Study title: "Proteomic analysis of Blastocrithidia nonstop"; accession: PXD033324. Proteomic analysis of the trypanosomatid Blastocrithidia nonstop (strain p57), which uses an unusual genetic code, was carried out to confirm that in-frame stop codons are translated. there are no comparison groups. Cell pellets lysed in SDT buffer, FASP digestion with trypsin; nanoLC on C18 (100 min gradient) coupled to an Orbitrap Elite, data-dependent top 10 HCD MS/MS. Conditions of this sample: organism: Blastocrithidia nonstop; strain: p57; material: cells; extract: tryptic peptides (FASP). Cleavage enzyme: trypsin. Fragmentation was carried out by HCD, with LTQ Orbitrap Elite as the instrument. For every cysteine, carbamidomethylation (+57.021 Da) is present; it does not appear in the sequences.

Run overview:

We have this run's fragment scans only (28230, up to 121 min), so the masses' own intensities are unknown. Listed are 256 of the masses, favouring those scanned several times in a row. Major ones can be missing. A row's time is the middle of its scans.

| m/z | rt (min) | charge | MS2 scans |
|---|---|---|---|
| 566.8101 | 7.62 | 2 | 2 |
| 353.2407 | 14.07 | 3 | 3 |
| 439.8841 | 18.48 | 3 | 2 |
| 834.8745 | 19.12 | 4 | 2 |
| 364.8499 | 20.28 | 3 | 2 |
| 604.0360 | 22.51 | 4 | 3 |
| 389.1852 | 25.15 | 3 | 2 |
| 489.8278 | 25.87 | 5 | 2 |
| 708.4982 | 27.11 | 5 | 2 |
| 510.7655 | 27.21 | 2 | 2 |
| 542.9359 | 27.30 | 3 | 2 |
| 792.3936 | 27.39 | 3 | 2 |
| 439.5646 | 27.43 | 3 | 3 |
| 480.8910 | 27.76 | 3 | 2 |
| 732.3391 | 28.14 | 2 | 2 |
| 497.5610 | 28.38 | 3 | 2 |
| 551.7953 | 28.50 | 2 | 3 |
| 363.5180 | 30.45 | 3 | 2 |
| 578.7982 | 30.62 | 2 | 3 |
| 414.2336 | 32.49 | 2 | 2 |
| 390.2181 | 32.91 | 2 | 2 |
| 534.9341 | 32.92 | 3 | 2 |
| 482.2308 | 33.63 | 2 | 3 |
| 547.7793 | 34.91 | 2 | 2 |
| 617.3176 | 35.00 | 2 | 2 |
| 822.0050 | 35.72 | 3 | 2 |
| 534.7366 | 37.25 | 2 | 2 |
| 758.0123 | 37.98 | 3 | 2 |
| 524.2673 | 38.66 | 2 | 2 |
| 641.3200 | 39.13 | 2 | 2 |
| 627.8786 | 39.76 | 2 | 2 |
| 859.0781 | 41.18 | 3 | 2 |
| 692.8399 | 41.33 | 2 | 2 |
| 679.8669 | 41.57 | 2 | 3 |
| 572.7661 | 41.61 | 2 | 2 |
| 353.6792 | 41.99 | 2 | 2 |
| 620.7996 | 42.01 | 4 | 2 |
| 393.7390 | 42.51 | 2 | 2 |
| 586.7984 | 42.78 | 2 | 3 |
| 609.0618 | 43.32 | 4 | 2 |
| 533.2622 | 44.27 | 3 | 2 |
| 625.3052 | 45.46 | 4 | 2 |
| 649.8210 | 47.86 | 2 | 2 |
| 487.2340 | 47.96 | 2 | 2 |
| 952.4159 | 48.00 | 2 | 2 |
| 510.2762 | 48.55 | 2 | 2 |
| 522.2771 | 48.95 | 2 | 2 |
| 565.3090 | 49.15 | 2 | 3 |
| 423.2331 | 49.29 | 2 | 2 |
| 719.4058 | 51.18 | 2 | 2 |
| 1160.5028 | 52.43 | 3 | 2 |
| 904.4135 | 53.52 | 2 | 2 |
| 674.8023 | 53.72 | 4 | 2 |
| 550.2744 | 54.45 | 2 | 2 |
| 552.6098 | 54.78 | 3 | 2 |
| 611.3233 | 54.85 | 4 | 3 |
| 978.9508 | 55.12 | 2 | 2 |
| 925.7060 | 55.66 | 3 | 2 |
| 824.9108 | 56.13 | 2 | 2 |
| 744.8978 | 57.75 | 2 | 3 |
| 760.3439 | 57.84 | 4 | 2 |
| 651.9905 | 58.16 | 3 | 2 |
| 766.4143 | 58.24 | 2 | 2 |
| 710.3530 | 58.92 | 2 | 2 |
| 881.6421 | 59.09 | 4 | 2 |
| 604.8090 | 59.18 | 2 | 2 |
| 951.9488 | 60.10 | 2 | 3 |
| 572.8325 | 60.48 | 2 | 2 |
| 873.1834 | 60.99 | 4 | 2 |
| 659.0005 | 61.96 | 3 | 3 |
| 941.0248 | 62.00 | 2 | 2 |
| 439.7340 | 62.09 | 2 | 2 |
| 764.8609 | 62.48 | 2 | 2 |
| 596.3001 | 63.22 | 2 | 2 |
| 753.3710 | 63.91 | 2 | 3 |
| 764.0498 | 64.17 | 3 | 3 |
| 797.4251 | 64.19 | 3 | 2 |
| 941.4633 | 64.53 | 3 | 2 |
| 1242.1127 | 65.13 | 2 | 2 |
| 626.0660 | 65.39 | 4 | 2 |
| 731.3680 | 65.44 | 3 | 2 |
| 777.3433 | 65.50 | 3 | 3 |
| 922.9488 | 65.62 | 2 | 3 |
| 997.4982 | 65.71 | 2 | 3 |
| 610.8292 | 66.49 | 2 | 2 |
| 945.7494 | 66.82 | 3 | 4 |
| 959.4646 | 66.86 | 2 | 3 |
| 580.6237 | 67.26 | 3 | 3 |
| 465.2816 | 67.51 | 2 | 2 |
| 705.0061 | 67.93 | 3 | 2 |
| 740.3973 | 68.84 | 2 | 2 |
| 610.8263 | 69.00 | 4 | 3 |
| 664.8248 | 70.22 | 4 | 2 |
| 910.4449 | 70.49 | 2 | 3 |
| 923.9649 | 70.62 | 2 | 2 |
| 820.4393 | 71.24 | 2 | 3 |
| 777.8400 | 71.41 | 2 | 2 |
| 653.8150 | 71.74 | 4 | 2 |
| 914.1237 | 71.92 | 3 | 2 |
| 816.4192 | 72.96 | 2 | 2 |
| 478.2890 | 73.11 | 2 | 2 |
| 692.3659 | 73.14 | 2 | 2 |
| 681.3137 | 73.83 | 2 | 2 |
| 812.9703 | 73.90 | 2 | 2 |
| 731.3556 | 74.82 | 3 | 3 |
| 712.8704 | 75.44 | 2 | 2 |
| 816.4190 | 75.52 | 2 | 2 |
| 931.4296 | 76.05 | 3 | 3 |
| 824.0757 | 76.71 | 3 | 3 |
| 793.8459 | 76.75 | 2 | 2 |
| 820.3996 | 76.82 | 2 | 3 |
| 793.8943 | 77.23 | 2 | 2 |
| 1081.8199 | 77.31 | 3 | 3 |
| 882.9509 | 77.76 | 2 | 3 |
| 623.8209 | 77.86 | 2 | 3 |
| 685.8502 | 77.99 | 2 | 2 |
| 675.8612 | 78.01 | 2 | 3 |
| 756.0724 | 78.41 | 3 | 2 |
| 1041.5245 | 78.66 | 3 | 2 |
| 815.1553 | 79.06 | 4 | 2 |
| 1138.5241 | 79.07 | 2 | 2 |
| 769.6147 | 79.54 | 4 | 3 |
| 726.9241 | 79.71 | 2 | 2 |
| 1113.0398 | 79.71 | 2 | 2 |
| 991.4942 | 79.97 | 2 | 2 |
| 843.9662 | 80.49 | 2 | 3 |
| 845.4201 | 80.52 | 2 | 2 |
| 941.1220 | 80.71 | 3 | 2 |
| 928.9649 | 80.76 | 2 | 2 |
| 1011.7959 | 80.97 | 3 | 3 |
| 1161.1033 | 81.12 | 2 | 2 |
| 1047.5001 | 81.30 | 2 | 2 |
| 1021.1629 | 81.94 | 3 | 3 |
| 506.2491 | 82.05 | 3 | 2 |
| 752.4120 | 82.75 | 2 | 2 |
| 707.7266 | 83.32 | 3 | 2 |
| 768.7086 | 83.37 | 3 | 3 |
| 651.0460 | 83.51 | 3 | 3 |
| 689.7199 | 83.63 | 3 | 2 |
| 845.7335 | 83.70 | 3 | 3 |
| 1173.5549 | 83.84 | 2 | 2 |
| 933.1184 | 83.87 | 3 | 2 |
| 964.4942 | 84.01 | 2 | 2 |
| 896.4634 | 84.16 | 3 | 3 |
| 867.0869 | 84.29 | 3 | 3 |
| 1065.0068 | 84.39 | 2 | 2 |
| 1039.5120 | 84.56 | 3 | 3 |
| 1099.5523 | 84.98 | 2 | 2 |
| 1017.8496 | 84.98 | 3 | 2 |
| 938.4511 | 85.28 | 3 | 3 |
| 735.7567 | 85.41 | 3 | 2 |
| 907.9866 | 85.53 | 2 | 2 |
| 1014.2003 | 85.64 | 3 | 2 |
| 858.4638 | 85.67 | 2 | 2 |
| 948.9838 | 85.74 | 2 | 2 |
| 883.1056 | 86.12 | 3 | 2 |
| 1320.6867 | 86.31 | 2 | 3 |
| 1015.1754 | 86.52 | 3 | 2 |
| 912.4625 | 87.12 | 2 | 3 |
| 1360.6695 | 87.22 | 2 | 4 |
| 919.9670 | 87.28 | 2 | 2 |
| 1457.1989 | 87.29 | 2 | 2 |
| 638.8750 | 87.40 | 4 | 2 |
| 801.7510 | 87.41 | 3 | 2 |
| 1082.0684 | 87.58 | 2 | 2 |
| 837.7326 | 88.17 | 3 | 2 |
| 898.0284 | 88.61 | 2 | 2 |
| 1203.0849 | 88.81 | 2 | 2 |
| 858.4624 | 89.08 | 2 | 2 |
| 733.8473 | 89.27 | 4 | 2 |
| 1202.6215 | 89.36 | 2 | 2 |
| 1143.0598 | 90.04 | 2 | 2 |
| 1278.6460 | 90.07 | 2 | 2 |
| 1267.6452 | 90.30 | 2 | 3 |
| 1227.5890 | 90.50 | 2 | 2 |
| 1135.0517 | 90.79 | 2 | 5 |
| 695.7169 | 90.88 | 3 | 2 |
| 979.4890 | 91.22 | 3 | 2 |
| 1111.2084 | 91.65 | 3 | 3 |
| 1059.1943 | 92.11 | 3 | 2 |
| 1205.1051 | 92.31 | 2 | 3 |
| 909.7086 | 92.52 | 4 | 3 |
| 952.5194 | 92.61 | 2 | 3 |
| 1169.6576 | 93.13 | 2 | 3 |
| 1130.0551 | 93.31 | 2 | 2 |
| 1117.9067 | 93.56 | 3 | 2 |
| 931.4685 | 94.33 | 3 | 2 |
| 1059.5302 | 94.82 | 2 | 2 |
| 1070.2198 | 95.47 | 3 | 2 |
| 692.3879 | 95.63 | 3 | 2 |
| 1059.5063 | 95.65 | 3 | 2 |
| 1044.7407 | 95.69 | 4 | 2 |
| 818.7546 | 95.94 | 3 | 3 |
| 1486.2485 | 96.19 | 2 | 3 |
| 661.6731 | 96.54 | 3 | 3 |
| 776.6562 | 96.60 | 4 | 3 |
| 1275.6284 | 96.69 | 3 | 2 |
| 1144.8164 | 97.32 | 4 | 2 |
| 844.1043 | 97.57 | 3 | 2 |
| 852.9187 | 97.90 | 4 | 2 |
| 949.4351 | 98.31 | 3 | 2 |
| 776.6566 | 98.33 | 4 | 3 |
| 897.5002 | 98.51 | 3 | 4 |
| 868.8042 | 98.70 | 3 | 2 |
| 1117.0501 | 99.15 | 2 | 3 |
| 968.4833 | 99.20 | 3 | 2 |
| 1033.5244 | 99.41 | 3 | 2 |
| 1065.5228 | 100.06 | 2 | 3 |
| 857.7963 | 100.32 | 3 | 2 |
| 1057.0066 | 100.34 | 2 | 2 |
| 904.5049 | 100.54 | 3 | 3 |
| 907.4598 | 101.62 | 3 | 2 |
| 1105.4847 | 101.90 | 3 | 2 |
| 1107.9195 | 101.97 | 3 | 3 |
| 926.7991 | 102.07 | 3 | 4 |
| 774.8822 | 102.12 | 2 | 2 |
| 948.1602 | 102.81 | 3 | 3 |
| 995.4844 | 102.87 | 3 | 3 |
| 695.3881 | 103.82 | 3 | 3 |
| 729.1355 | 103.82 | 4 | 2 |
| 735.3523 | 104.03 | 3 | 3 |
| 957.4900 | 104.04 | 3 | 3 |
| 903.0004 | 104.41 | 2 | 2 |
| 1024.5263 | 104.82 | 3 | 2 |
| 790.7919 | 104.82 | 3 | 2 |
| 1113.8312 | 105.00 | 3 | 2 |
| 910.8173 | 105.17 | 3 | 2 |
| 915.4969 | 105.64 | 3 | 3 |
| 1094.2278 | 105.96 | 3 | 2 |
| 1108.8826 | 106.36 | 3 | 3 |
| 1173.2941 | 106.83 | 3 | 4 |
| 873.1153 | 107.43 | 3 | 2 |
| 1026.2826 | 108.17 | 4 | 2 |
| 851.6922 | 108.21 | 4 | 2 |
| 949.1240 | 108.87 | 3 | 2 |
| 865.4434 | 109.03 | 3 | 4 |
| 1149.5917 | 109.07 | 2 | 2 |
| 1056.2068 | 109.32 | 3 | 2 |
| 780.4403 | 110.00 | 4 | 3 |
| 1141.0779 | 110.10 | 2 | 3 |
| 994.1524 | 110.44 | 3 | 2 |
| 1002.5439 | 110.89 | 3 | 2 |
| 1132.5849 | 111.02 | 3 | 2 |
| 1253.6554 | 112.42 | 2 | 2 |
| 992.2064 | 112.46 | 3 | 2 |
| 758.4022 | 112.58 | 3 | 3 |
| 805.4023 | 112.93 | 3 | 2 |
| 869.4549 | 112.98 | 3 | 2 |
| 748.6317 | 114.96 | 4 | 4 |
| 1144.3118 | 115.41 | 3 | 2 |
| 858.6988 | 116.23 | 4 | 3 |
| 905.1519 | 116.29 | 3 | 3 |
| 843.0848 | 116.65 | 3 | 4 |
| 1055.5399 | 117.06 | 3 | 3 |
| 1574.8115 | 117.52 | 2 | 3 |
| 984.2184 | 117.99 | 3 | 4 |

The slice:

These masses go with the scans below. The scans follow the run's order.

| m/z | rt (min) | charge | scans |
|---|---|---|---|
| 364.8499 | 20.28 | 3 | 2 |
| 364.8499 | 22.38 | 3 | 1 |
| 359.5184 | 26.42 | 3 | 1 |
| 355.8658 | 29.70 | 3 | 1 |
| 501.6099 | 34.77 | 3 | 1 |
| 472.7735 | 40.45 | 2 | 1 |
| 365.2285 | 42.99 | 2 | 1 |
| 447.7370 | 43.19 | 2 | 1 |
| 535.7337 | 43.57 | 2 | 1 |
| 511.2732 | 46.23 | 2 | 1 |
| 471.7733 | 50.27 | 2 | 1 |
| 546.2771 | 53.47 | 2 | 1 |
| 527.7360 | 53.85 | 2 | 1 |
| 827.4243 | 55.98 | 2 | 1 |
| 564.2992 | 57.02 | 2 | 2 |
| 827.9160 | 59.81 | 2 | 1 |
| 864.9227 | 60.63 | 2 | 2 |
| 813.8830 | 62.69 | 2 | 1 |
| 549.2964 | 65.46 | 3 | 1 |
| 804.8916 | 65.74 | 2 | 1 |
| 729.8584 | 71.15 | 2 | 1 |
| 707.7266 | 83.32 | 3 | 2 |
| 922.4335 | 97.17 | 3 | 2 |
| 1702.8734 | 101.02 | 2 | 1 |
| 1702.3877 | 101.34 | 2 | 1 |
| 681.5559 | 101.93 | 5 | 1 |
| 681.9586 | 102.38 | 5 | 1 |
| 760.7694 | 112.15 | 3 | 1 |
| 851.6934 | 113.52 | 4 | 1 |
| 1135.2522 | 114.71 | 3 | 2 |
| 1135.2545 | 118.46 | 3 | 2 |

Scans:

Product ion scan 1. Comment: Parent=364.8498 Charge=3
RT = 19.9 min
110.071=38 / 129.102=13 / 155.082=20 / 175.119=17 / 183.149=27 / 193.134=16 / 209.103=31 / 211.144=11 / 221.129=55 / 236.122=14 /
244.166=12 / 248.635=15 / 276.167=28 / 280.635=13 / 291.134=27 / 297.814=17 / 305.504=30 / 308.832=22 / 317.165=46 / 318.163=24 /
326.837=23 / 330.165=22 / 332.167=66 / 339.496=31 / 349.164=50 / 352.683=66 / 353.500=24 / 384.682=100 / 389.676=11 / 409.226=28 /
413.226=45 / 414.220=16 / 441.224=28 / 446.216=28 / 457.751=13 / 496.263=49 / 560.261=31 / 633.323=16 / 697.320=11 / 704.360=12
Top candidate: NPLAHM[+15.9949]HTR [0.99]
Peak assignments: {"y6++": 384.682, "y6-CH4SO++": 352.683, "y5++": 349.164, "y4-CH4SO": 496.263, "y5-CH4SO++": 317.165, "y3": 413.226, "imm(H)": 110.071, "y4": 560.261, "y7-CH4SO++": 409.226, "y7++": 441.224, "y2": 276.167, "y8+++": 326.837, "y1": 175.119, "y5-CH4SO": 633.323, "y4-CH4SO++": 248.635, "y4++": 280.635, "y6-CH4SO": 704.360, "y5": 697.320}

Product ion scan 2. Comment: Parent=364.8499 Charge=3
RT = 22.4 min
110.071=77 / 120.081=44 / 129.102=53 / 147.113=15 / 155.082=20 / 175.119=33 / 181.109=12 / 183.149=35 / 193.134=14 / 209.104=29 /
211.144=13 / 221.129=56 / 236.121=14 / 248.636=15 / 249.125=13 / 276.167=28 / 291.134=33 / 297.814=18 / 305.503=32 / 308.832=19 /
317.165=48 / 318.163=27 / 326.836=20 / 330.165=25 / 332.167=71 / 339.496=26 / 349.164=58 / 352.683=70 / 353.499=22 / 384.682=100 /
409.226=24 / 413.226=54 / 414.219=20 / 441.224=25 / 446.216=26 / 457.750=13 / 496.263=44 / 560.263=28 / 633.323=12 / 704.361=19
The same precursor as scan 1, but 2 min later. Shared peaks include scan 1's y1, y2, y3, y4, y5++, y6++, y7++ and y8+++.
Top candidate: NPLAHM[+15.9949]HTR [0.99]
Peak assignments: {"y6++": 384.682, "imm(H)": 110.071, "y6-CH4SO++": 352.683, "y5++": 349.164, "y3": 413.226, "y5-CH4SO++": 317.165, "y4-CH4SO": 496.263, "y1": 175.119, "y2": 276.167, "y4": 560.263, "y7++": 441.224, "y7-CH4SO++": 409.226, "y8+++": 326.836, "y6-CH4SO": 704.361, "y5-CH4SO": 633.323}

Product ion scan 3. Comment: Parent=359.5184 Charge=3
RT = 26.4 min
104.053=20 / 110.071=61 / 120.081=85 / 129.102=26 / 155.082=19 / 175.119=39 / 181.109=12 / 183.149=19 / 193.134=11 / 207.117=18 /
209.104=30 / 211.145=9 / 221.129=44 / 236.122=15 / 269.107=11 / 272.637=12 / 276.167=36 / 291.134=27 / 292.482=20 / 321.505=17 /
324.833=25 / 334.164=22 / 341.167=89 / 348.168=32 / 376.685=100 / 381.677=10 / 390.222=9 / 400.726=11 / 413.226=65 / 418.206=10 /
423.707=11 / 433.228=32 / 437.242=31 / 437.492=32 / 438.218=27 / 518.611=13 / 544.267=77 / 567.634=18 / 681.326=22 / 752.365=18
Compared with scan 1, this peptide measures about 15.99 Da lighter. The peaks in common include that scan's y1, y2 and y3. Shifted by that mass, divided by the ion's charge: that scan's y4 to 544.267, y4++ to 272.637, y5 to 681.326, y5++ to 341.167, y6++ to 376.685.
Top candidate: NPLAHMHTR [0.99]
Peak assignments: {"y6++": 376.685, "y5++": 341.167, "y4": 544.267, "y3": 413.226, "imm(H)": 110.071, "y1": 175.119, "y2": 276.167, "y7++": 433.228, "internal AH": 209.104, "y5": 681.326, "imm(M)": 104.053, "internal PL-CO": 183.149, "y3++": 207.117, "y6": 752.365, "y8+++": 321.505, "internal AH-CO": 181.109, "y4++": 272.637, "internal HM": 269.107, "internal PL": 211.145}

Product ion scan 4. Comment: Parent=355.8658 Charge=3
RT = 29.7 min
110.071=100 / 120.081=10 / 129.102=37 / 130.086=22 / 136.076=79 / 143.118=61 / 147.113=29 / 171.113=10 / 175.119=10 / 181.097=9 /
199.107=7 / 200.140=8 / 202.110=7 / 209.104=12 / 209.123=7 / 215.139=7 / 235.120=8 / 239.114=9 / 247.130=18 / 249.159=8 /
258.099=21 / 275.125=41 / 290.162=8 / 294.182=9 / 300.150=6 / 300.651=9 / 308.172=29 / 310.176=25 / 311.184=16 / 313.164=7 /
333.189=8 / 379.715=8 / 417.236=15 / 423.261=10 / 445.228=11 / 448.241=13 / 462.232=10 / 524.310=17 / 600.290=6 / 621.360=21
Top candidate: GLHHPTLYK [0.99]
Peak assignments: {"imm(H)": 110.071, "imm(Y)": 136.076, "a2": 143.118, "internal HH": 275.125, "y1-H2O": 129.102, "y1": 147.113, "b3": 308.172, "y2": 310.176, "y1-NH3": 130.086, "y5": 621.360, "internal HH-CO": 247.130, "y4": 524.310, "y5++": 311.184, "a4": 417.236, "y7++": 448.241, "b4": 445.228, "b2": 171.113, "y3": 423.261, "internal PT-H2O": 181.097, "b3-H2O": 290.162, "y6++": 379.715, "internal HP": 235.120, "internal TL": 215.139, "internal PT": 199.107, "b6-H2O++": 313.164}

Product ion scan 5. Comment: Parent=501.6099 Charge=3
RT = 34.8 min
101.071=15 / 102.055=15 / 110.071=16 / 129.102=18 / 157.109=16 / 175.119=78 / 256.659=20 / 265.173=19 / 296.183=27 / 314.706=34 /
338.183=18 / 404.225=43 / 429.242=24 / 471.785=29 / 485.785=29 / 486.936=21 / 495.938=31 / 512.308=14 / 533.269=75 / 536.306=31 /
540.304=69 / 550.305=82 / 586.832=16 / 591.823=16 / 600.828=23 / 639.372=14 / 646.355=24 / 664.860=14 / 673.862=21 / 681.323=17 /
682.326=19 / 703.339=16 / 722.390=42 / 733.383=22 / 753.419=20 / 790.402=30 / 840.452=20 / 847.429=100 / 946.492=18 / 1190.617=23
Top candidate: RRPFVGGTLESQR [0.99]
Peak assignments: {"y8": 847.429, "y1": 175.119, "b4-NH3": 540.304, "prec-NH3+++": 495.938, "y7": 790.402, "b2-NH3": 296.183, "y11": 1190.617, "b11++": 600.828, "y6": 733.383, "y12++": 673.862, "b7-NH3": 753.419, "y9": 946.492, "b11-H2O++": 591.823, "b2++": 157.109, "imm(E)": 102.055, "imm(Q)": 101.071, "b5-NH3": 639.372, "b12++": 664.860}

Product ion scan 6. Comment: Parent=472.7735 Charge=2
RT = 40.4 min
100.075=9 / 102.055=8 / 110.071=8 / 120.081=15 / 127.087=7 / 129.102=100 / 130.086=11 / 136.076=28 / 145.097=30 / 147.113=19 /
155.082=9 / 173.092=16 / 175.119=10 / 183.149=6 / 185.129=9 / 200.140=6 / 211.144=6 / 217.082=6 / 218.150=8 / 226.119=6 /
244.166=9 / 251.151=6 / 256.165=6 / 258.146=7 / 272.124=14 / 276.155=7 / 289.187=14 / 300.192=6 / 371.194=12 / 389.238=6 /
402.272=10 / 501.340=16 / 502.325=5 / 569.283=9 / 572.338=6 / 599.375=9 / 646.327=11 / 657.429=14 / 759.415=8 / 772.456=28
Top candidate: ATDGVVIAAK [0.99]
Peak assignments: {"y1-H2O": 129.102, "a2": 145.097, "y8": 772.456, "y1": 147.113, "y5": 501.340, "b2": 173.092, "y3": 289.187, "y7": 657.429, "internal DGV": 272.124, "internal DGVV": 371.194, "y1-NH3": 130.086, "y4": 402.272, "b2-H2O": 155.082, "y2": 218.150, "internal GVV": 256.165, "y2-H2O": 200.140}

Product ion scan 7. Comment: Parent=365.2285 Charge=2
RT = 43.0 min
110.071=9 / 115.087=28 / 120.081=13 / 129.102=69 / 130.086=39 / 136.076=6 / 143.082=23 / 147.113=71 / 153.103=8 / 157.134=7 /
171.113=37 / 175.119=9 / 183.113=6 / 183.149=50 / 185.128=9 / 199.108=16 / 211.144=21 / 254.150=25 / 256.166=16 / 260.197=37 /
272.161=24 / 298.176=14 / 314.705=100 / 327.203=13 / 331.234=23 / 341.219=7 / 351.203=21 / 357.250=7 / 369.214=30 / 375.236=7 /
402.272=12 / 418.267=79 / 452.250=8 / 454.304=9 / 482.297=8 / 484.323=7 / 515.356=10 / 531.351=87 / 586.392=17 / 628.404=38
Top candidate: TPLSALK [0.99]
Peak assignments: {"y6++": 314.705, "y5": 531.351, "y4": 418.267, "y1": 147.113, "y1-H2O": 129.102, "internal PL-CO": 183.149, "y1-NH3": 130.086, "y6": 628.404, "y2": 260.197, "a2": 171.113, "internal PLSA": 369.214, "internal LSA-H2O": 254.150, "internal LSA": 272.161, "y3": 331.234, "internal PL": 211.144, "b2": 199.108, "internal PLS": 298.176, "internal AL": 185.128, "internal PLSAL": 482.297, "b5-H2O": 452.250, "internal AL-CO": 157.134}

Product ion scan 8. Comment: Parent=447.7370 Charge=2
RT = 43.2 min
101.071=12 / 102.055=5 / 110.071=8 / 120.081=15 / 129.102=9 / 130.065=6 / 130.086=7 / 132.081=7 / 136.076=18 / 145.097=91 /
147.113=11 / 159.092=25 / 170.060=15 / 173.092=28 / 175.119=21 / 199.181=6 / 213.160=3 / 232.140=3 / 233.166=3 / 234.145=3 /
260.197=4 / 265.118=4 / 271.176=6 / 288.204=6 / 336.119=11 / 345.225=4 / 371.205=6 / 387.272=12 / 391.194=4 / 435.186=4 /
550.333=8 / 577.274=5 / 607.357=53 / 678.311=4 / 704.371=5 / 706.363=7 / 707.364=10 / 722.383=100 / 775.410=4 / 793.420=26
Top candidate: TADGYVLR [0.99]
Peak assignments: {"y6": 722.383, "a2": 145.097, "y5": 607.357, "b2": 173.092, "y7": 793.420, "y1": 175.119, "imm(Y)": 136.076, "y3": 387.272, "internal DGY": 336.119, "y4": 550.333, "y2-NH3": 271.176, "y2": 288.204, "y6-H2O": 704.371, "internal DGYV": 435.186, "y7-H2O": 775.410, "internal VL": 213.160}

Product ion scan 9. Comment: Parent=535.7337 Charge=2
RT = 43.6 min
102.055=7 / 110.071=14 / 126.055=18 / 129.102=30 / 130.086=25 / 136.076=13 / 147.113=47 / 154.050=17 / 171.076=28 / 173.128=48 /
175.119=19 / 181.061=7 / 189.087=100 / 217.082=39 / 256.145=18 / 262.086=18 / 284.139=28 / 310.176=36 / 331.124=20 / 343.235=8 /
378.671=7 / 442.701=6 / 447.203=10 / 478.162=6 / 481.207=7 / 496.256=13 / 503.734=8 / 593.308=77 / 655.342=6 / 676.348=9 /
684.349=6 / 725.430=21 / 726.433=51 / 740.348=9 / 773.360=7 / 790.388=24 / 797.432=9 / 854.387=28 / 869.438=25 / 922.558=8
Top candidate: SENM[+15.9949]PWYK [0.99]
Peak assignments: {"a2": 189.087, "y4": 593.308, "y1": 147.113, "b2": 217.082, "y2": 310.176, "y1-H2O": 129.102, "y6": 854.387, "internal PW": 284.139, "y1-NH3": 130.086, "y6-CH4SO": 790.388, "b3": 331.124, "internal NM[+15.9949]": 262.086, "internal PW-CO": 256.145, "y3": 496.256, "imm(Y)": 136.076, "internal PWY": 447.203, "y5": 740.348, "y5-CH4SO": 676.348, "prec-CH4SO++": 503.734, "imm(E)": 102.055, "b4": 478.162}

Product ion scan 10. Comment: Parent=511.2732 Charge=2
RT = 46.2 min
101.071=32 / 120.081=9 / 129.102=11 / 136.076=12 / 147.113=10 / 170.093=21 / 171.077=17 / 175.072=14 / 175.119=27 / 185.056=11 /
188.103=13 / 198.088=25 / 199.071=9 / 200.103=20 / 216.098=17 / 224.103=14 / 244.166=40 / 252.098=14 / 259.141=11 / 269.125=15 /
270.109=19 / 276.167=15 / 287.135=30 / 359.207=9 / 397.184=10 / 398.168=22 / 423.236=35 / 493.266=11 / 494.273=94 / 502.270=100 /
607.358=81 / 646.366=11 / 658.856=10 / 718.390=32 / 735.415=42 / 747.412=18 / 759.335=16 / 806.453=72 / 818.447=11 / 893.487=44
Top candidate: QSAQLAFTR [0.99]
Peak assignments: {"prec-H2O++": 502.270, "y4": 494.273, "y5": 607.358, "y7": 806.453, "y8": 893.487, "y6": 735.415, "y3": 423.236, "y6-NH3": 718.390, "a1": 101.071, "b3": 287.135, "y1": 175.119, "b2-H2O": 198.088, "b4-NH3": 398.168, "internal AQ": 200.103, "b3-NH3": 270.109, "b2": 216.098, "b3-H2O": 269.125, "y2": 276.167, "a2": 188.103, "a3": 259.141, "b4-H2O": 397.184, "imm(F)": 120.081, "b2-NH3": 199.071, "y6-H2O++": 359.207}

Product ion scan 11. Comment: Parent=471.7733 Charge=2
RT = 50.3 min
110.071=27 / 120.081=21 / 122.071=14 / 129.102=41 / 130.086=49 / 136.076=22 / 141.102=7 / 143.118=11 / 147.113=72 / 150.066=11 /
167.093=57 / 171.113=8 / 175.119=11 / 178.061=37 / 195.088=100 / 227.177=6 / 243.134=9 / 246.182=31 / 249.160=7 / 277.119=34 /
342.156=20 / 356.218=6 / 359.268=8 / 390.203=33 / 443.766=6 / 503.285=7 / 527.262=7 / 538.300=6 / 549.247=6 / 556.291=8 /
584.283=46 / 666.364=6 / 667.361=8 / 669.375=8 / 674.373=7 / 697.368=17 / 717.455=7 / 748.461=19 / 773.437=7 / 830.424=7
Top candidate: GHFELIVK [0.98]
Peak assignments: {"b2": 195.088, "y1": 147.113, "a2": 167.093, "y1-NH3": 130.086, "b5": 584.283, "y1-H2O": 129.102, "internal FE": 277.119, "internal FEL": 390.203, "y2": 246.182, "imm(H)": 110.071, "imm(F)": 120.081, "b3": 342.156, "y6": 748.461, "b6": 697.368, "internal EL": 243.134, "a6": 669.375, "y3": 359.268, "a5": 556.291, "internal FELI": 503.285, "internal HFEL": 527.262, "internal ELI": 356.218, "internal LI": 227.177}

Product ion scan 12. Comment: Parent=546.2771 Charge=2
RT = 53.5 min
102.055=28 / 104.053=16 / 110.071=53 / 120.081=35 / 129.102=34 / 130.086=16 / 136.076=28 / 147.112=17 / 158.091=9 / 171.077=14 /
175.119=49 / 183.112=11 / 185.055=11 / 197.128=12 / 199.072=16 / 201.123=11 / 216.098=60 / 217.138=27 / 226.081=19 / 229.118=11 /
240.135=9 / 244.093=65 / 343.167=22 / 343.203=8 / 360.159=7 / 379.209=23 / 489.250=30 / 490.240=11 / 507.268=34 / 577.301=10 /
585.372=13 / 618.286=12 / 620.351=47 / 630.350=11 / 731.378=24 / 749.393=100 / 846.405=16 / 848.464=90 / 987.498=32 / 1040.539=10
Top candidate: NEVELQGFR [0.99]
Peak assignments: {"y6": 749.393, "y7": 848.464, "b2": 244.093, "a2": 216.098, "y1": 175.119, "y5": 620.351, "imm(F)": 120.081, "y4": 507.268, "imm(E)": 102.055, "y6-H2O": 731.378, "y3": 379.209, "b2-H2O": 226.081, "internal EV": 229.118, "internal EV-CO": 201.123, "y4-NH3": 490.240, "y1-NH3": 158.091}

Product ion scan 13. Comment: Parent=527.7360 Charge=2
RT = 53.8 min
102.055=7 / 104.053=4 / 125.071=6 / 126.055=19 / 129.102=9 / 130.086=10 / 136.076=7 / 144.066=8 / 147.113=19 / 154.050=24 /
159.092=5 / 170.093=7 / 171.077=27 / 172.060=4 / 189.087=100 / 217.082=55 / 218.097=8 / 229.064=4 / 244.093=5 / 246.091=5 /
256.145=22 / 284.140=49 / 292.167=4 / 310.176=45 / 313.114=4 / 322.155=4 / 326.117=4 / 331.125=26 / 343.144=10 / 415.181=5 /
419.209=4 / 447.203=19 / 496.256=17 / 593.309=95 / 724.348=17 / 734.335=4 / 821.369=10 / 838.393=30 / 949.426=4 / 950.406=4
Relative to scan 9, this peptide measures about 16.00 Da lighter. Recurring here: that scan's b2, b3, y1, y2, y3 and y4. Shifted by that mass: that scan's y5 to 724.348, y6 to 838.393.
Top candidate: SENMPWYK [0.99]
Peak assignments: {"a2": 189.087, "y4": 593.309, "b2": 217.082, "internal PW": 284.140, "y2": 310.176, "y6": 838.393, "b3": 331.125, "internal PW-CO": 256.145, "internal PWY": 447.203, "y1": 147.113, "y3": 496.256, "y5": 724.348, "y6-NH3": 821.369, "y1-NH3": 130.086, "internal NMP": 343.144, "y1-H2O": 129.102, "internal NM-CO": 218.097, "imm(Y)": 136.076, "imm(E)": 102.055, "internal EN": 244.093, "internal NM": 246.091, "internal MPW": 415.181, "imm(W)": 159.092, "y2-H2O": 292.167, "y7-NH3": 950.406, "y7-H2O": 949.426, "b3-H2O": 313.114, "imm(M)": 104.053}

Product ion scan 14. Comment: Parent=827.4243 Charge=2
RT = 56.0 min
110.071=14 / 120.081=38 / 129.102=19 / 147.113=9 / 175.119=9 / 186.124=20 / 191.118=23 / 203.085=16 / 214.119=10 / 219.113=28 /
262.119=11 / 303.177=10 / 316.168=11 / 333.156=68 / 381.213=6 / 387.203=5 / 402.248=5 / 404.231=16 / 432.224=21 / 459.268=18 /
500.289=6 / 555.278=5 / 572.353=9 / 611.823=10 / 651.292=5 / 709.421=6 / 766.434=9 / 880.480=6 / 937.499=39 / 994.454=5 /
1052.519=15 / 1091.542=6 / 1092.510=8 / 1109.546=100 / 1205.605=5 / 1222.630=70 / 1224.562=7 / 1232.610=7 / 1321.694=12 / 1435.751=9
Top candidate: AFNVIGDGNGHIGVGAR [0.75]; else none of these [0.25]
Peak assignments: {"y12": 1109.546, "y13": 1222.630, "b3": 333.156, "y10": 937.499, "imm(F)": 120.081, "b2": 219.113, "a2": 191.118, "b4": 432.224, "internal NV-CO": 186.124, "y5": 459.268, "a4": 404.231, "y11": 1052.519, "imm(H)": 110.071, "y14": 1321.694, "internal FN": 262.119, "internal NV": 214.119, "y3": 303.177, "y13++": 611.823, "y1": 175.119, "y8": 766.434, "y15": 1435.751, "y6": 572.353, "y12-NH3": 1092.510, "y12-H2O": 1091.542, "y9": 880.480, "y13-NH3": 1205.605, "y12++": 555.278, "y4": 402.248}

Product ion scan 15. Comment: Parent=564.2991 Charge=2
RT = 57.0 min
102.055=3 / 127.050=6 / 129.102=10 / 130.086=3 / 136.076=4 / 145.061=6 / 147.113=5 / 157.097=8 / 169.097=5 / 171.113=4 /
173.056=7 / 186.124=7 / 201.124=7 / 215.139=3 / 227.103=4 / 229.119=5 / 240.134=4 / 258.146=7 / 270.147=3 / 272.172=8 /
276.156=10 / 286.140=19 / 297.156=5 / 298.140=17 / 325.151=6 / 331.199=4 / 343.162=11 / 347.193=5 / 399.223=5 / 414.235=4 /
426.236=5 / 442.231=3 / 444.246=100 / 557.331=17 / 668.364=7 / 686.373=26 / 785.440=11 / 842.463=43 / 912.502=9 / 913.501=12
Top candidate: GDLGVEIPAEK [0.99]
Peak assignments: {"y4": 444.246, "y8": 842.463, "y6": 686.373, "b3": 286.140, "y5": 557.331, "internal PAE": 298.140, "b4": 343.162, "y7": 785.440, "y2": 276.156, "y1-H2O": 129.102, "internal GV": 157.097, "internal DL-CO": 201.124, "a3": 258.146, "b2": 173.056, "y6-H2O": 668.364, "b4-H2O": 325.151, "a2": 145.061, "internal PA": 169.097, "y3": 347.193, "internal LGVE": 399.223, "y4-H2O": 426.236, "internal DL": 229.119, "y1": 147.113, "internal LG": 171.113, "a5": 414.235, "imm(E)": 102.055, "b5": 442.231, "y1-NH3": 130.086}

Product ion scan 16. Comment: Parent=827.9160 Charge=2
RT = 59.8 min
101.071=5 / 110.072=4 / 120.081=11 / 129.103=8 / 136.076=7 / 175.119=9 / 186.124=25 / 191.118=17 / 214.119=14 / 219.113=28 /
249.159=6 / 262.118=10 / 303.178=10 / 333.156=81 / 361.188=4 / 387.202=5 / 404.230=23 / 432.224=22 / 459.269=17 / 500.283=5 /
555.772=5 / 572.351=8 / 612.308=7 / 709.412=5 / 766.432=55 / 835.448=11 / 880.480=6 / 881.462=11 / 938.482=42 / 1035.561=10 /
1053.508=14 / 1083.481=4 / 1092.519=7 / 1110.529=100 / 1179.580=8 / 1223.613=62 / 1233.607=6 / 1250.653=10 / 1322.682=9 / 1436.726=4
Top candidate: AFNVIGDGN[+0.9840]GHIGVGAR [0.75]; else none of these [0.25]
Peak assignments: {"y12": 1110.529, "b3": 333.156, "y13": 1223.613, "y8": 766.432, "y10": 938.482, "b2": 219.113, "internal NV-CO": 186.124, "a4": 404.230, "b4": 432.224, "y5": 459.269, "a2": 191.118, "internal NV": 214.119, "y11": 1053.508, "y9": 881.462, "imm(F)": 120.081, "y3": 303.178, "internal FN": 262.118, "y14": 1322.682, "y1": 175.119, "y6": 572.351, "y13++": 612.308, "y12-H2O": 1092.519, "y7": 709.412, "y12++": 555.772, "internal FNV": 361.188, "b11": 1083.481, "y15": 1436.726, "imm(H)": 110.072}

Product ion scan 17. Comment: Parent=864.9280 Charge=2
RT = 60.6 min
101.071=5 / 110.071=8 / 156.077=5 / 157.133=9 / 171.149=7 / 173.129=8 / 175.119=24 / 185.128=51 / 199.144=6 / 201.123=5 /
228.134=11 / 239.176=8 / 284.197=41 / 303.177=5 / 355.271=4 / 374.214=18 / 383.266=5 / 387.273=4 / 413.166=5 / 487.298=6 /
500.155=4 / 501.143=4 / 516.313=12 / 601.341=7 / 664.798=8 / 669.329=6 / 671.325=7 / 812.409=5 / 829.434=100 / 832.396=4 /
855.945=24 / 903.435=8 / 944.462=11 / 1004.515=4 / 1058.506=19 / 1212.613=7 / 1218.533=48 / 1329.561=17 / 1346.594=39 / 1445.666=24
Top candidate: IAVVQCNDPMNIAQR [0.99]
Peak assignments: {"y7": 829.434, "b2": 185.128, "y10": 1218.533, "b3": 284.197, "y11": 1346.594, "y1": 175.119, "y12": 1445.666, "y9": 1058.506, "y3": 374.214, "y11-NH3": 1329.561, "y8": 944.462, "internal VQ": 228.134, "a2": 157.133, "y11-H2O++": 664.798, "internal VV-CO": 171.149, "y5": 601.341, "y4": 487.298, "internal VV": 199.144, "y7-NH3": 812.409, "y2": 303.177, "b4": 383.266, "imm(Q)": 101.071, "a4": 355.271}

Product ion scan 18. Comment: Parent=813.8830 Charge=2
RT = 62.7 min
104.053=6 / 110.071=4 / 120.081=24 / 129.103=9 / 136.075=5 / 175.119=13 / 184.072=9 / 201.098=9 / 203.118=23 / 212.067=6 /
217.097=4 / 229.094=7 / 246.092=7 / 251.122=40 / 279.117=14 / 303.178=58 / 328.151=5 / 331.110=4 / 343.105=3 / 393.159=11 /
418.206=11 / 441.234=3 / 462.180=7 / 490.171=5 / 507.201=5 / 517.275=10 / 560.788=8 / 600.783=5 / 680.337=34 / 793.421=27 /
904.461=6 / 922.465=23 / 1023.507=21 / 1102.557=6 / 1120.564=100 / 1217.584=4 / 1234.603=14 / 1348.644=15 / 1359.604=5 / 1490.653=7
Top candidate: FMNNPTEIYVDQR [0.99]
Peak assignments: {"y9": 1120.564, "y2": 303.178, "a2": 251.122, "y5": 680.337, "y6": 793.421, "imm(F)": 120.081, "y7": 922.465, "y8": 1023.507, "y11": 1348.644, "b2": 279.117, "y10": 1234.603, "y1": 175.119, "b3": 393.159, "y3": 418.206, "y4": 517.275, "internal NN-CO": 201.098, "y9++": 560.788, "internal NN": 229.094, "internal MN": 246.092, "y7-H2O": 904.461, "y9-H2O": 1102.557, "imm(M)": 104.053, "b4-NH3": 490.171, "internal PTE": 328.151, "imm(Y)": 136.075, "b4": 507.201, "y10-NH3": 1217.584, "internal PTEI": 441.234}

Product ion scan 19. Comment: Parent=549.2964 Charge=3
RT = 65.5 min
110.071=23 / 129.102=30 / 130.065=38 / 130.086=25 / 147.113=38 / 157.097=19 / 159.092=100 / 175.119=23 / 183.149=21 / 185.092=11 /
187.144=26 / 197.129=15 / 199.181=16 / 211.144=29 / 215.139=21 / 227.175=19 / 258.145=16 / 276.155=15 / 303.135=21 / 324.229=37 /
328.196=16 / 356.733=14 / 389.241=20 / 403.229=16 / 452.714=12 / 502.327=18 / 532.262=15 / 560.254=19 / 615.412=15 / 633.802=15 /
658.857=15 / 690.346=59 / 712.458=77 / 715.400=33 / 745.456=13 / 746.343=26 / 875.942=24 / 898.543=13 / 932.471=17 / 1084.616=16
Top candidate: SPTHHWWPLLLEK as its M+2 isotope [0.99]
Peak assignments: {"imm(W)": 159.092, "y6": 712.458, "y1": 147.113, "internal PLL": 324.229, "y1-H2O": 129.102, "internal PL": 211.144, "b6": 746.343, "y1-NH3": 130.086, "imm(H)": 110.071, "internal PL-CO": 183.149, "y3": 389.241, "internal LL": 227.175, "b5": 560.254, "a2": 157.097, "y4": 502.327, "internal LL-CO": 199.181, "a3": 258.145, "y8": 1084.616, "y5": 615.412, "a5": 532.262, "y2": 276.155, "y6++": 356.733, "y7": 898.543, "b2": 185.092}

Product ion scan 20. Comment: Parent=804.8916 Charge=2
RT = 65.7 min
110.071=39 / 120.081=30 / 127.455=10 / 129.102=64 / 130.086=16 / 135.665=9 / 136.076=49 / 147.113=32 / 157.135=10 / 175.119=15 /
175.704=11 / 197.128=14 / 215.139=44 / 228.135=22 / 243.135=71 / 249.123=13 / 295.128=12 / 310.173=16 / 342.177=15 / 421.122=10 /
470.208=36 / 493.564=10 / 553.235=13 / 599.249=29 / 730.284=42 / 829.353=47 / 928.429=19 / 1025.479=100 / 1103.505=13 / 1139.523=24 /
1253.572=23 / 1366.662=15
Top candidate: IEINNPVVMECYK [0.99]
Peak assignments: {"y8": 1025.479, "b2": 243.135, "y1-H2O": 129.102, "imm(Y)": 136.076, "y6": 829.353, "a2": 215.139, "y5": 730.284, "y3": 470.208, "y1": 147.113, "y4": 599.249, "y9": 1139.523, "y10": 1253.572, "internal IN": 228.135, "y7": 928.429, "y1-NH3": 130.086, "y2": 310.173, "y11": 1366.662, "internal INN": 342.177, "internal PV": 197.128, "internal MEC": 421.122}

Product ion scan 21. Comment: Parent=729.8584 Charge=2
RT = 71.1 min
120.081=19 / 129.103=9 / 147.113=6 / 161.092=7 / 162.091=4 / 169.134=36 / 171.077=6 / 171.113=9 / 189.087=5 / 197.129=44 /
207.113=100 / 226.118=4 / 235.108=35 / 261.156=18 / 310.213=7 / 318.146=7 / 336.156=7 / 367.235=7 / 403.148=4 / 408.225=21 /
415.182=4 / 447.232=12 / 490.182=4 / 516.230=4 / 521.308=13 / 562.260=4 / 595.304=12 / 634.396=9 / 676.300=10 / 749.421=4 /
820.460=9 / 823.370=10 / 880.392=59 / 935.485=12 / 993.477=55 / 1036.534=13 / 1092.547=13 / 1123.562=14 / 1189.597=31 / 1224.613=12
Top candidate: SFTSTDADLLFNK [0.99]
Peak assignments: {"a2": 207.113, "b2": 235.108, "y3": 408.225, "imm(F)": 120.081, "y2": 261.156, "y10": 1123.562, "y4": 521.308, "y9": 1036.534, "y8": 935.485, "y11": 1224.613, "y7": 820.460, "y1-H2O": 129.103, "y5": 634.396, "b3": 336.156, "b3-H2O": 318.146, "internal TS-CO": 161.092, "internal TS-H2O": 171.077, "y1": 147.113, "internal TS": 189.087, "y6": 749.421, "internal TDAD": 403.148, "internal DADL": 415.182}

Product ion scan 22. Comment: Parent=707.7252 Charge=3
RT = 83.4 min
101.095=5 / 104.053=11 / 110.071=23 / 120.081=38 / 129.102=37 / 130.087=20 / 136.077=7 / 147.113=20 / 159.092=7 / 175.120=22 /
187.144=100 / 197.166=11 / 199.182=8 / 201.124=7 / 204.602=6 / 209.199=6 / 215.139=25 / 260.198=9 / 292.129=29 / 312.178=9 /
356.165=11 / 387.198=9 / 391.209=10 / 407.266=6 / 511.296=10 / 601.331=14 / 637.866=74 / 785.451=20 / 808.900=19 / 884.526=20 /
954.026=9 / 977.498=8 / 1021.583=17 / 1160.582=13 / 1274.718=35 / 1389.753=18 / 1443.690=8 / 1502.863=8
Top candidate: TISGFIIDPGVHVAITIPDR [0.90]
Peak assignments: {"a2": 187.144, "y12++": 637.866, "imm(F)": 120.081, "y12": 1274.718, "internal SGF": 292.129, "b2": 215.139, "imm(H)": 110.071, "y1": 175.120, "y7": 785.451, "y8": 884.526, "y13": 1389.753, "y9": 1021.583, "y5": 601.331, "y9++": 511.296, "internal PGVH": 391.209, "y3": 387.198, "y18++": 954.026, "b15-H2O": 1502.863, "internal IS": 201.124}

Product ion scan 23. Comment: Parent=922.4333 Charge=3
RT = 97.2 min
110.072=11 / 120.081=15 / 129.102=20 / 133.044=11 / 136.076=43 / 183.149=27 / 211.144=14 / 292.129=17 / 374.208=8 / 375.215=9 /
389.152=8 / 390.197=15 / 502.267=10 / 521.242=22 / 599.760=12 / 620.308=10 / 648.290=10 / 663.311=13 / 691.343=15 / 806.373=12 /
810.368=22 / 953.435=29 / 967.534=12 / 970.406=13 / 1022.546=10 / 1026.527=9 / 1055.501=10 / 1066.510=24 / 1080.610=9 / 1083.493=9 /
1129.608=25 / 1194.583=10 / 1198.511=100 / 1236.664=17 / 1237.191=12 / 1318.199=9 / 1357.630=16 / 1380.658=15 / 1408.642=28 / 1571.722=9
Top candidate: RAFCQFCLDPIYQIFDAVMNEK [0.99]
Peak assignments: {"b9": 1198.511, "imm(Y)": 136.076, "y8": 953.435, "b11": 1408.642, "internal PI-CO": 183.149, "y9": 1066.510, "y4": 521.242, "b6": 810.368, "y1-H2O": 129.102, "internal YQ": 292.129, "y11": 1357.630, "a11": 1380.658, "y3": 390.197, "imm(F)": 120.081, "y6": 691.343, "internal PI": 211.144, "b5": 663.311, "b7": 970.406, "b9++": 599.760, "y7": 806.373, "imm(C(cam))": 133.044, "y5": 620.308, "b10++": 648.290, "y10": 1194.583, "internal PIYQ": 502.267, "b3": 375.215, "b12": 1571.722, "b8": 1083.493, "internal CLD": 389.152, "internal PIY": 374.208}

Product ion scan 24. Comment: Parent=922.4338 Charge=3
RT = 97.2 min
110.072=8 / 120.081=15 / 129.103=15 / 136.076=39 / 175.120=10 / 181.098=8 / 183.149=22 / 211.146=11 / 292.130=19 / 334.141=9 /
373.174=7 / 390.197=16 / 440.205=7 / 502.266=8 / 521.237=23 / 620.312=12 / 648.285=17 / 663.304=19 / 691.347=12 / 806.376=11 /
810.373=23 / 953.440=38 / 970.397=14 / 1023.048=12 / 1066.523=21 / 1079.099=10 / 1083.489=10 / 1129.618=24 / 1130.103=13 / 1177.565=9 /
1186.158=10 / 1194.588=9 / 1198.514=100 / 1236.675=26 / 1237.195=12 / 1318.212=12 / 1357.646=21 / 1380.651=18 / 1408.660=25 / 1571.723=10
The same precursor as scan 23 and at about the same time. The peaks in common include that scan's y4, y5, y6, y7, y8, y9, y10 and y11.
Top candidate: RAFCQFCLDPIYQIFDAVMNEK [0.99]
Peak assignments: {"b9": 1198.514, "imm(Y)": 136.076, "y8": 953.440, "b11": 1408.660, "b6": 810.373, "y4": 521.237, "internal PI-CO": 183.149, "y11": 1357.646, "y9": 1066.523, "internal YQ": 292.130, "b5": 663.304, "a11": 1380.651, "b10++": 648.285, "y3": 390.197, "y1-H2O": 129.103, "imm(F)": 120.081, "b7": 970.397, "y6": 691.347, "y5": 620.312, "internal PI": 211.146, "y7": 806.376, "b8": 1083.489, "b12": 1571.723, "y10": 1194.588, "internal FDA": 334.141, "y10-NH3": 1177.565, "internal PIYQ": 502.266, "y3-NH3": 373.174}

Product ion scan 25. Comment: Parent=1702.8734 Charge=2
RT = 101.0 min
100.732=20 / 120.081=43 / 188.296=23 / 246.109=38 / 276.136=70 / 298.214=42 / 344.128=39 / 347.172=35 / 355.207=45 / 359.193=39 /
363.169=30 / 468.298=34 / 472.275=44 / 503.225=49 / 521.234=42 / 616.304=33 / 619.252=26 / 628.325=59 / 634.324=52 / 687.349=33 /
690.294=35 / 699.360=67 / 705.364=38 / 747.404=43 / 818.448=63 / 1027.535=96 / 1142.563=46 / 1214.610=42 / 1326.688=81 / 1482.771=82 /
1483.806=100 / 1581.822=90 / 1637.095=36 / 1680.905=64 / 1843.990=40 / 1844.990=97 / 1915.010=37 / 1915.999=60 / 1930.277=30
Top candidate: FQSSAILAIQEATEAYVVGVLADTNLACIHAK as its M+1 isotope [0.65]; else FQSSAILAIQ[+0.9840]EATEAYVVGVLADTNLACIHAK [0.35]
Deamidation and a 13C precursor both add about 1 Da.
Peak assignments (best match): {"y17 isotope": 1844.990, "y9": 1027.535, "y15": 1581.822, "y14": 1482.771, "y12": 1326.688, "b2": 276.136, "y6": 699.360, "y16": 1680.905, "b8": 818.448, "y18 isotope": 1915.999, "y5": 628.325, "b6": 634.324, "b5-H2O": 503.225, "y10": 1142.563, "y3": 355.207, "imm(F)": 120.081, "b7": 747.404, "b5": 521.234, "internal AIL": 298.214, "y17": 1843.990, "internal SSAI": 359.193, "internal SSA": 246.109, "y18": 1915.010, "y4": 468.298, "b6-H2O": 616.304, "b3": 363.169}

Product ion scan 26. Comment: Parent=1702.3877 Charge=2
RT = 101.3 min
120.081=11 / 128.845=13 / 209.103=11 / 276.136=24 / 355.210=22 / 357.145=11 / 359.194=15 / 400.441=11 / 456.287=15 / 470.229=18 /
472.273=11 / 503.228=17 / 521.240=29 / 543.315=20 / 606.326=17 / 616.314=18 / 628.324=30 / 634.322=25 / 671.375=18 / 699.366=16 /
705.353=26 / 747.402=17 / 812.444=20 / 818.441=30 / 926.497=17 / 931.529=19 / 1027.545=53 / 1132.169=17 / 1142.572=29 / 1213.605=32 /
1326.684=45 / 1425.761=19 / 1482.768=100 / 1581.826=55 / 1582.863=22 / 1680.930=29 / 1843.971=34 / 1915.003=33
Top candidate: FQSSAILAIQEATEAYVVGVLADTNLACIHAK [0.99]
Peak assignments: {"y14": 1482.768, "y15": 1581.826, "y9": 1027.545, "y12": 1326.684, "y17": 1843.971, "y18": 1915.003, "y11": 1213.605, "b8": 818.441, "y5": 628.324, "y10": 1142.572, "b5": 521.240, "y16": 1680.930, "b6": 634.322, "b2": 276.136, "y3": 355.210, "y7": 812.444, "y13": 1425.761, "b9": 931.529, "b6-H2O": 616.314, "b5-H2O": 503.228, "y8": 926.497, "b7": 747.402, "a6": 606.326, "y6": 699.366, "internal SSAI": 359.194, "internal HA": 209.103, "imm(F)": 120.081}

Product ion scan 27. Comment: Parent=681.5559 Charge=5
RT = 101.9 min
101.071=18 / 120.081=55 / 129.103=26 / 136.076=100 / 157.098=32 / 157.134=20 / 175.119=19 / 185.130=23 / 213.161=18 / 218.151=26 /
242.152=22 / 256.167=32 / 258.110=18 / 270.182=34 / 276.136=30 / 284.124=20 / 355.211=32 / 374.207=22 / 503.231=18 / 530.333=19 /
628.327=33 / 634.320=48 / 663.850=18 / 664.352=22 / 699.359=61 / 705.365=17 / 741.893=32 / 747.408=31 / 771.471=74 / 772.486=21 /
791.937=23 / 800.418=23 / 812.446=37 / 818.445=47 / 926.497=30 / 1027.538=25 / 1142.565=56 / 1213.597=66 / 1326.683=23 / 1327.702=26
The same neutral mass as scan 26, at another charge. Recurring here: that scan's y5, y6, y7, y8, y9, y10, y11 and y12.
Top candidate: FQSSAILAIQEATEAYVVGVLADTNLACIHAK [0.90]
Peak assignments: {"imm(Y)": 136.076, "y11": 1213.597, "y6": 699.359, "y10": 1142.565, "imm(F)": 120.081, "b6": 634.320, "b8": 818.445, "y7": 812.446, "internal GVL": 270.182, "y5": 628.327, "internal VVG": 256.167, "internal VG": 157.098, "y3": 355.211, "y14++": 741.893, "b7": 747.408, "y8": 926.497, "b2": 276.136, "y2": 218.151, "y1-H2O": 129.103, "y9": 1027.538, "internal AI": 185.130, "y12": 1326.683, "y12++ isotope": 664.352, "internal IQ": 242.152, "internal AI-CO": 157.134, "imm(Q)": 101.071, "y12++": 663.850, "b5-H2O": 503.231, "internal VL": 213.161, "internal QE": 258.110}

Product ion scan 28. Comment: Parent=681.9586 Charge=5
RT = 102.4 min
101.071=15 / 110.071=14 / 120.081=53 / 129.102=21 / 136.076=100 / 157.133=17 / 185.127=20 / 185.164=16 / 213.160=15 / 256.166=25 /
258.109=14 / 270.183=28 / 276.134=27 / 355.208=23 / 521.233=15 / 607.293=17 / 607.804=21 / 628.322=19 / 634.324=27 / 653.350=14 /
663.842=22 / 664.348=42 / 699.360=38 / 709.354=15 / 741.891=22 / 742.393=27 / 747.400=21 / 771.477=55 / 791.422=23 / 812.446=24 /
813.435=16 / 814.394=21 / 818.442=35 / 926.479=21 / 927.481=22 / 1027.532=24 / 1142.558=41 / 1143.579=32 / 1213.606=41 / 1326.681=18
Top candidate: FQSSAILAIQEATEAYVVGVLADTNLACIHAK as its M+2 isotope [0.98]
Peak assignments: {"imm(Y)": 136.076, "imm(F)": 120.081, "y12++ isotope": 664.348, "y11": 1213.606, "y10": 1142.558, "y6": 699.360, "b8": 818.442, "internal GVL": 270.183, "b6": 634.324, "b2": 276.134, "y14++ isotope": 742.393, "internal VVG": 256.166, "y9": 1027.532, "y7": 812.446, "y15++": 791.422, "y3": 355.208, "y8 isotope": 927.481, "y12++": 663.842, "y14++": 741.891, "y8": 926.479, "y1-H2O": 129.102, "b7": 747.400, "internal AI": 185.127, "y5": 628.322, "y12": 1326.681, "internal AI-CO": 157.133, "internal VL-CO": 185.164, "b5": 521.233, "imm(Q)": 101.071, "internal VL": 213.160, "internal QE": 258.109, "imm(H)": 110.071}

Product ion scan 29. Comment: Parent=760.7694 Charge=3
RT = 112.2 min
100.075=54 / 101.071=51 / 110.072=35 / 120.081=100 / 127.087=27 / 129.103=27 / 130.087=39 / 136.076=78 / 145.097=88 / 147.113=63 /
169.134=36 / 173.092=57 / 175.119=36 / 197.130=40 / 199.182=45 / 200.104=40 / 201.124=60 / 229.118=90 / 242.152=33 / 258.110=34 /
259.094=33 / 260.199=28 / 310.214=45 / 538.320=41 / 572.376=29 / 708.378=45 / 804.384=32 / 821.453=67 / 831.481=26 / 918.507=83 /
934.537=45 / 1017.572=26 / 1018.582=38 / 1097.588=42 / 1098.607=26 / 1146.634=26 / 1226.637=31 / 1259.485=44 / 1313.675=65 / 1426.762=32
Top candidate: IDLPVLSVVAQQVSCVLQALK [0.90]
Peak assignments: {"b2": 229.118, "y8": 918.507, "y1": 147.113, "a2": 201.124, "imm(Q)": 101.071, "internal LPV": 310.214, "b5": 538.320, "y1-NH3": 130.087, "y13-NH3": 1426.762, "y5": 572.376, "y2": 260.199, "y1-H2O": 129.103, "y7": 831.481, "y9": 1017.572}

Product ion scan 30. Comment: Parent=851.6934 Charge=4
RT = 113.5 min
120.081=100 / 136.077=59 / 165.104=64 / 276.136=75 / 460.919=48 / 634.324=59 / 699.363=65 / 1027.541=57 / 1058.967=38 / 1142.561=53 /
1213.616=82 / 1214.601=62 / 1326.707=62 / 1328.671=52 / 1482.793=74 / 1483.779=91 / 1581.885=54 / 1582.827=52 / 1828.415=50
Same neutral mass as scan 27, in a different charge state, but 12 min later. Recurring here: that scan's b2, b6, y6, y9, y10, y11 and y12.
Top candidate: FQSSAILAIQEATEAYVVGVLADTNLACIHAK [0.90]
Peak assignments: {"imm(F)": 120.081, "y11": 1213.616, "b2": 276.136, "y14": 1482.793, "y6": 699.363, "y12": 1326.707, "b6": 634.324, "imm(Y)": 136.077, "y9": 1027.541, "y10": 1142.561}

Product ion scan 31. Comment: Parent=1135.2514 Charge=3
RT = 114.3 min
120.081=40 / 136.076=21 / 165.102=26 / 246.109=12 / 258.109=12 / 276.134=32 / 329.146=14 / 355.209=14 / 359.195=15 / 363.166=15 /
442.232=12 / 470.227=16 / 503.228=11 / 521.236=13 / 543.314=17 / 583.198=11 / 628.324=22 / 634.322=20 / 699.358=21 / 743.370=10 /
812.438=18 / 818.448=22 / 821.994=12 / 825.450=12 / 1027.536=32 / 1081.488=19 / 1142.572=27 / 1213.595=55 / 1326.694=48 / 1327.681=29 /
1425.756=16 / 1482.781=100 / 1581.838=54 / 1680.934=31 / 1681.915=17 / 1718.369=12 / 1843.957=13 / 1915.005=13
The same neutral mass as scan 27, in a different charge state, but 12 min later. The peaks in common include that scan's y3, y5, y6, y7, y9, y10, y11 and y12.
Top candidate: FQSSAILAIQEATEAYVVGVLADTNLACIHAK [0.99]
Peak assignments: {"y14": 1482.781, "y11": 1213.595, "y15": 1581.838, "y12": 1326.694, "imm(F)": 120.081, "y9": 1027.536, "b2": 276.134, "y16": 1680.934, "y10": 1142.572, "b8": 818.448, "y5": 628.324, "y6": 699.358, "imm(Y)": 136.076, "b6": 634.322, "y7": 812.438, "y13": 1425.756, "b3": 363.166, "internal SSAI": 359.195, "internal QEA": 329.146, "y3": 355.209, "y18": 1915.005, "y17": 1843.957, "b5": 521.236, "internal AIQE": 442.232, "internal SSA": 246.109, "internal QE": 258.109, "b5-H2O": 503.228}

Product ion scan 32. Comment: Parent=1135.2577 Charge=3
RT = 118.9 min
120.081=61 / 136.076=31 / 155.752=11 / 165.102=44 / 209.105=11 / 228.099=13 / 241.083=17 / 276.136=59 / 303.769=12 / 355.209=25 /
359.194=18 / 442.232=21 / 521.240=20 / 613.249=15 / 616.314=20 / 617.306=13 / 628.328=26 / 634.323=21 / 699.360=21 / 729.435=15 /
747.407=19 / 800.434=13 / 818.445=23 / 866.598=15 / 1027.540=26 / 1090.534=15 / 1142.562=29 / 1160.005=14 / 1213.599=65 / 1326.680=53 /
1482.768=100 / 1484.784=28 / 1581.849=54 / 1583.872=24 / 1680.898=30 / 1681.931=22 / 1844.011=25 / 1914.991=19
The same neutral mass as scan 30, in a different charge state, but 5 min later. The peaks in common include that scan's b2, b6, y6, y9, y10, y11, y12 and y14.
Top candidate: FQSSAILAIQEATEAYVVGVLADTNLACIHAK [0.99]
Peak assignments: {"y14": 1482.768, "y11": 1213.599, "imm(F)": 120.081, "b2": 276.136, "y15": 1581.849, "y12": 1326.680, "imm(Y)": 136.076, "y16": 1680.898, "y10": 1142.562, "y5": 628.328, "y9": 1027.540, "y3": 355.209, "b8": 818.445, "b6": 634.323, "internal AIQE": 442.232, "y6": 699.360, "b5": 521.240, "b6-H2O": 616.314, "b7": 747.407, "y18": 1914.991, "internal SSAI": 359.194, "b8-H2O": 800.434, "internal HA": 209.105}

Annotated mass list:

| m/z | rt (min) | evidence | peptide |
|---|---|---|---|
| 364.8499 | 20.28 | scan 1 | NPLAHM[+15.9949]HTR |
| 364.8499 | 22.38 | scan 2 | NPLAHM[+15.9949]HTR |
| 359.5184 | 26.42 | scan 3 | NPLAHMHTR |
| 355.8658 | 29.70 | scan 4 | GLHHPTLYK |
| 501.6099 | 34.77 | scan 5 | RRPFVGGTLESQR |
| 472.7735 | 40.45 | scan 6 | ATDGVVIAAK |
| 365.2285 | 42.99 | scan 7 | TPLSALK |
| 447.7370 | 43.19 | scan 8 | TADGYVLR |
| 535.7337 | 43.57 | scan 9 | SENM[+15.9949]PWYK |
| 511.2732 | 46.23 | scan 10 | QSAQLAFTR |
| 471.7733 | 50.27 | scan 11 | GHFELIVK |
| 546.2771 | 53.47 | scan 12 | NEVELQGFR |
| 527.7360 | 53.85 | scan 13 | SENMPWYK |
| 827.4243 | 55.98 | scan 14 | AFNVIGDGNGHIGVGAR (uncertain) |
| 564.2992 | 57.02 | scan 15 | GDLGVEIPAEK |
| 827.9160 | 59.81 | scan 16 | AFNVIGDGN[+0.9840]GHIGVGAR (uncertain) |
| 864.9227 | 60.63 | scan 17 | IAVVQCNDPMNIAQR |
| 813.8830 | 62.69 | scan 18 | FMNNPTEIYVDQR |
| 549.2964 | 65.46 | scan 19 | SPTHHWWPLLLEK as its M+2 isotope |
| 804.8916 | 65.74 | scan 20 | IEINNPVVMECYK |
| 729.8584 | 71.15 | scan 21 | SFTSTDADLLFNK |
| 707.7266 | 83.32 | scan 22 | TISGFIIDPGVHVAITIPDR |
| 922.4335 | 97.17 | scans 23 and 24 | RAFCQFCLDPIYQIFDAVMNEK |
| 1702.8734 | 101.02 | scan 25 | FQSSAILAIQEATEAYVVGVLADTNLACIHAK as its M+1 isotope (uncertain) |
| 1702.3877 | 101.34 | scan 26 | FQSSAILAIQEATEAYVVGVLADTNLACIHAK |
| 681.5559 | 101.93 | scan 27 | FQSSAILAIQEATEAYVVGVLADTNLACIHAK |
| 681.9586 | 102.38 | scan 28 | FQSSAILAIQEATEAYVVGVLADTNLACIHAK as its M+2 isotope |
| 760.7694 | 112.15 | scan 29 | IDLPVLSVVAQQVSCVLQALK |
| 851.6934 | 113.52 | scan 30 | FQSSAILAIQEATEAYVVGVLADTNLACIHAK |
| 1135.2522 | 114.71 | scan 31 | FQSSAILAIQEATEAYVVGVLADTNLACIHAK |
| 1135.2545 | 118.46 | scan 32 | FQSSAILAIQEATEAYVVGVLADTNLACIHAK |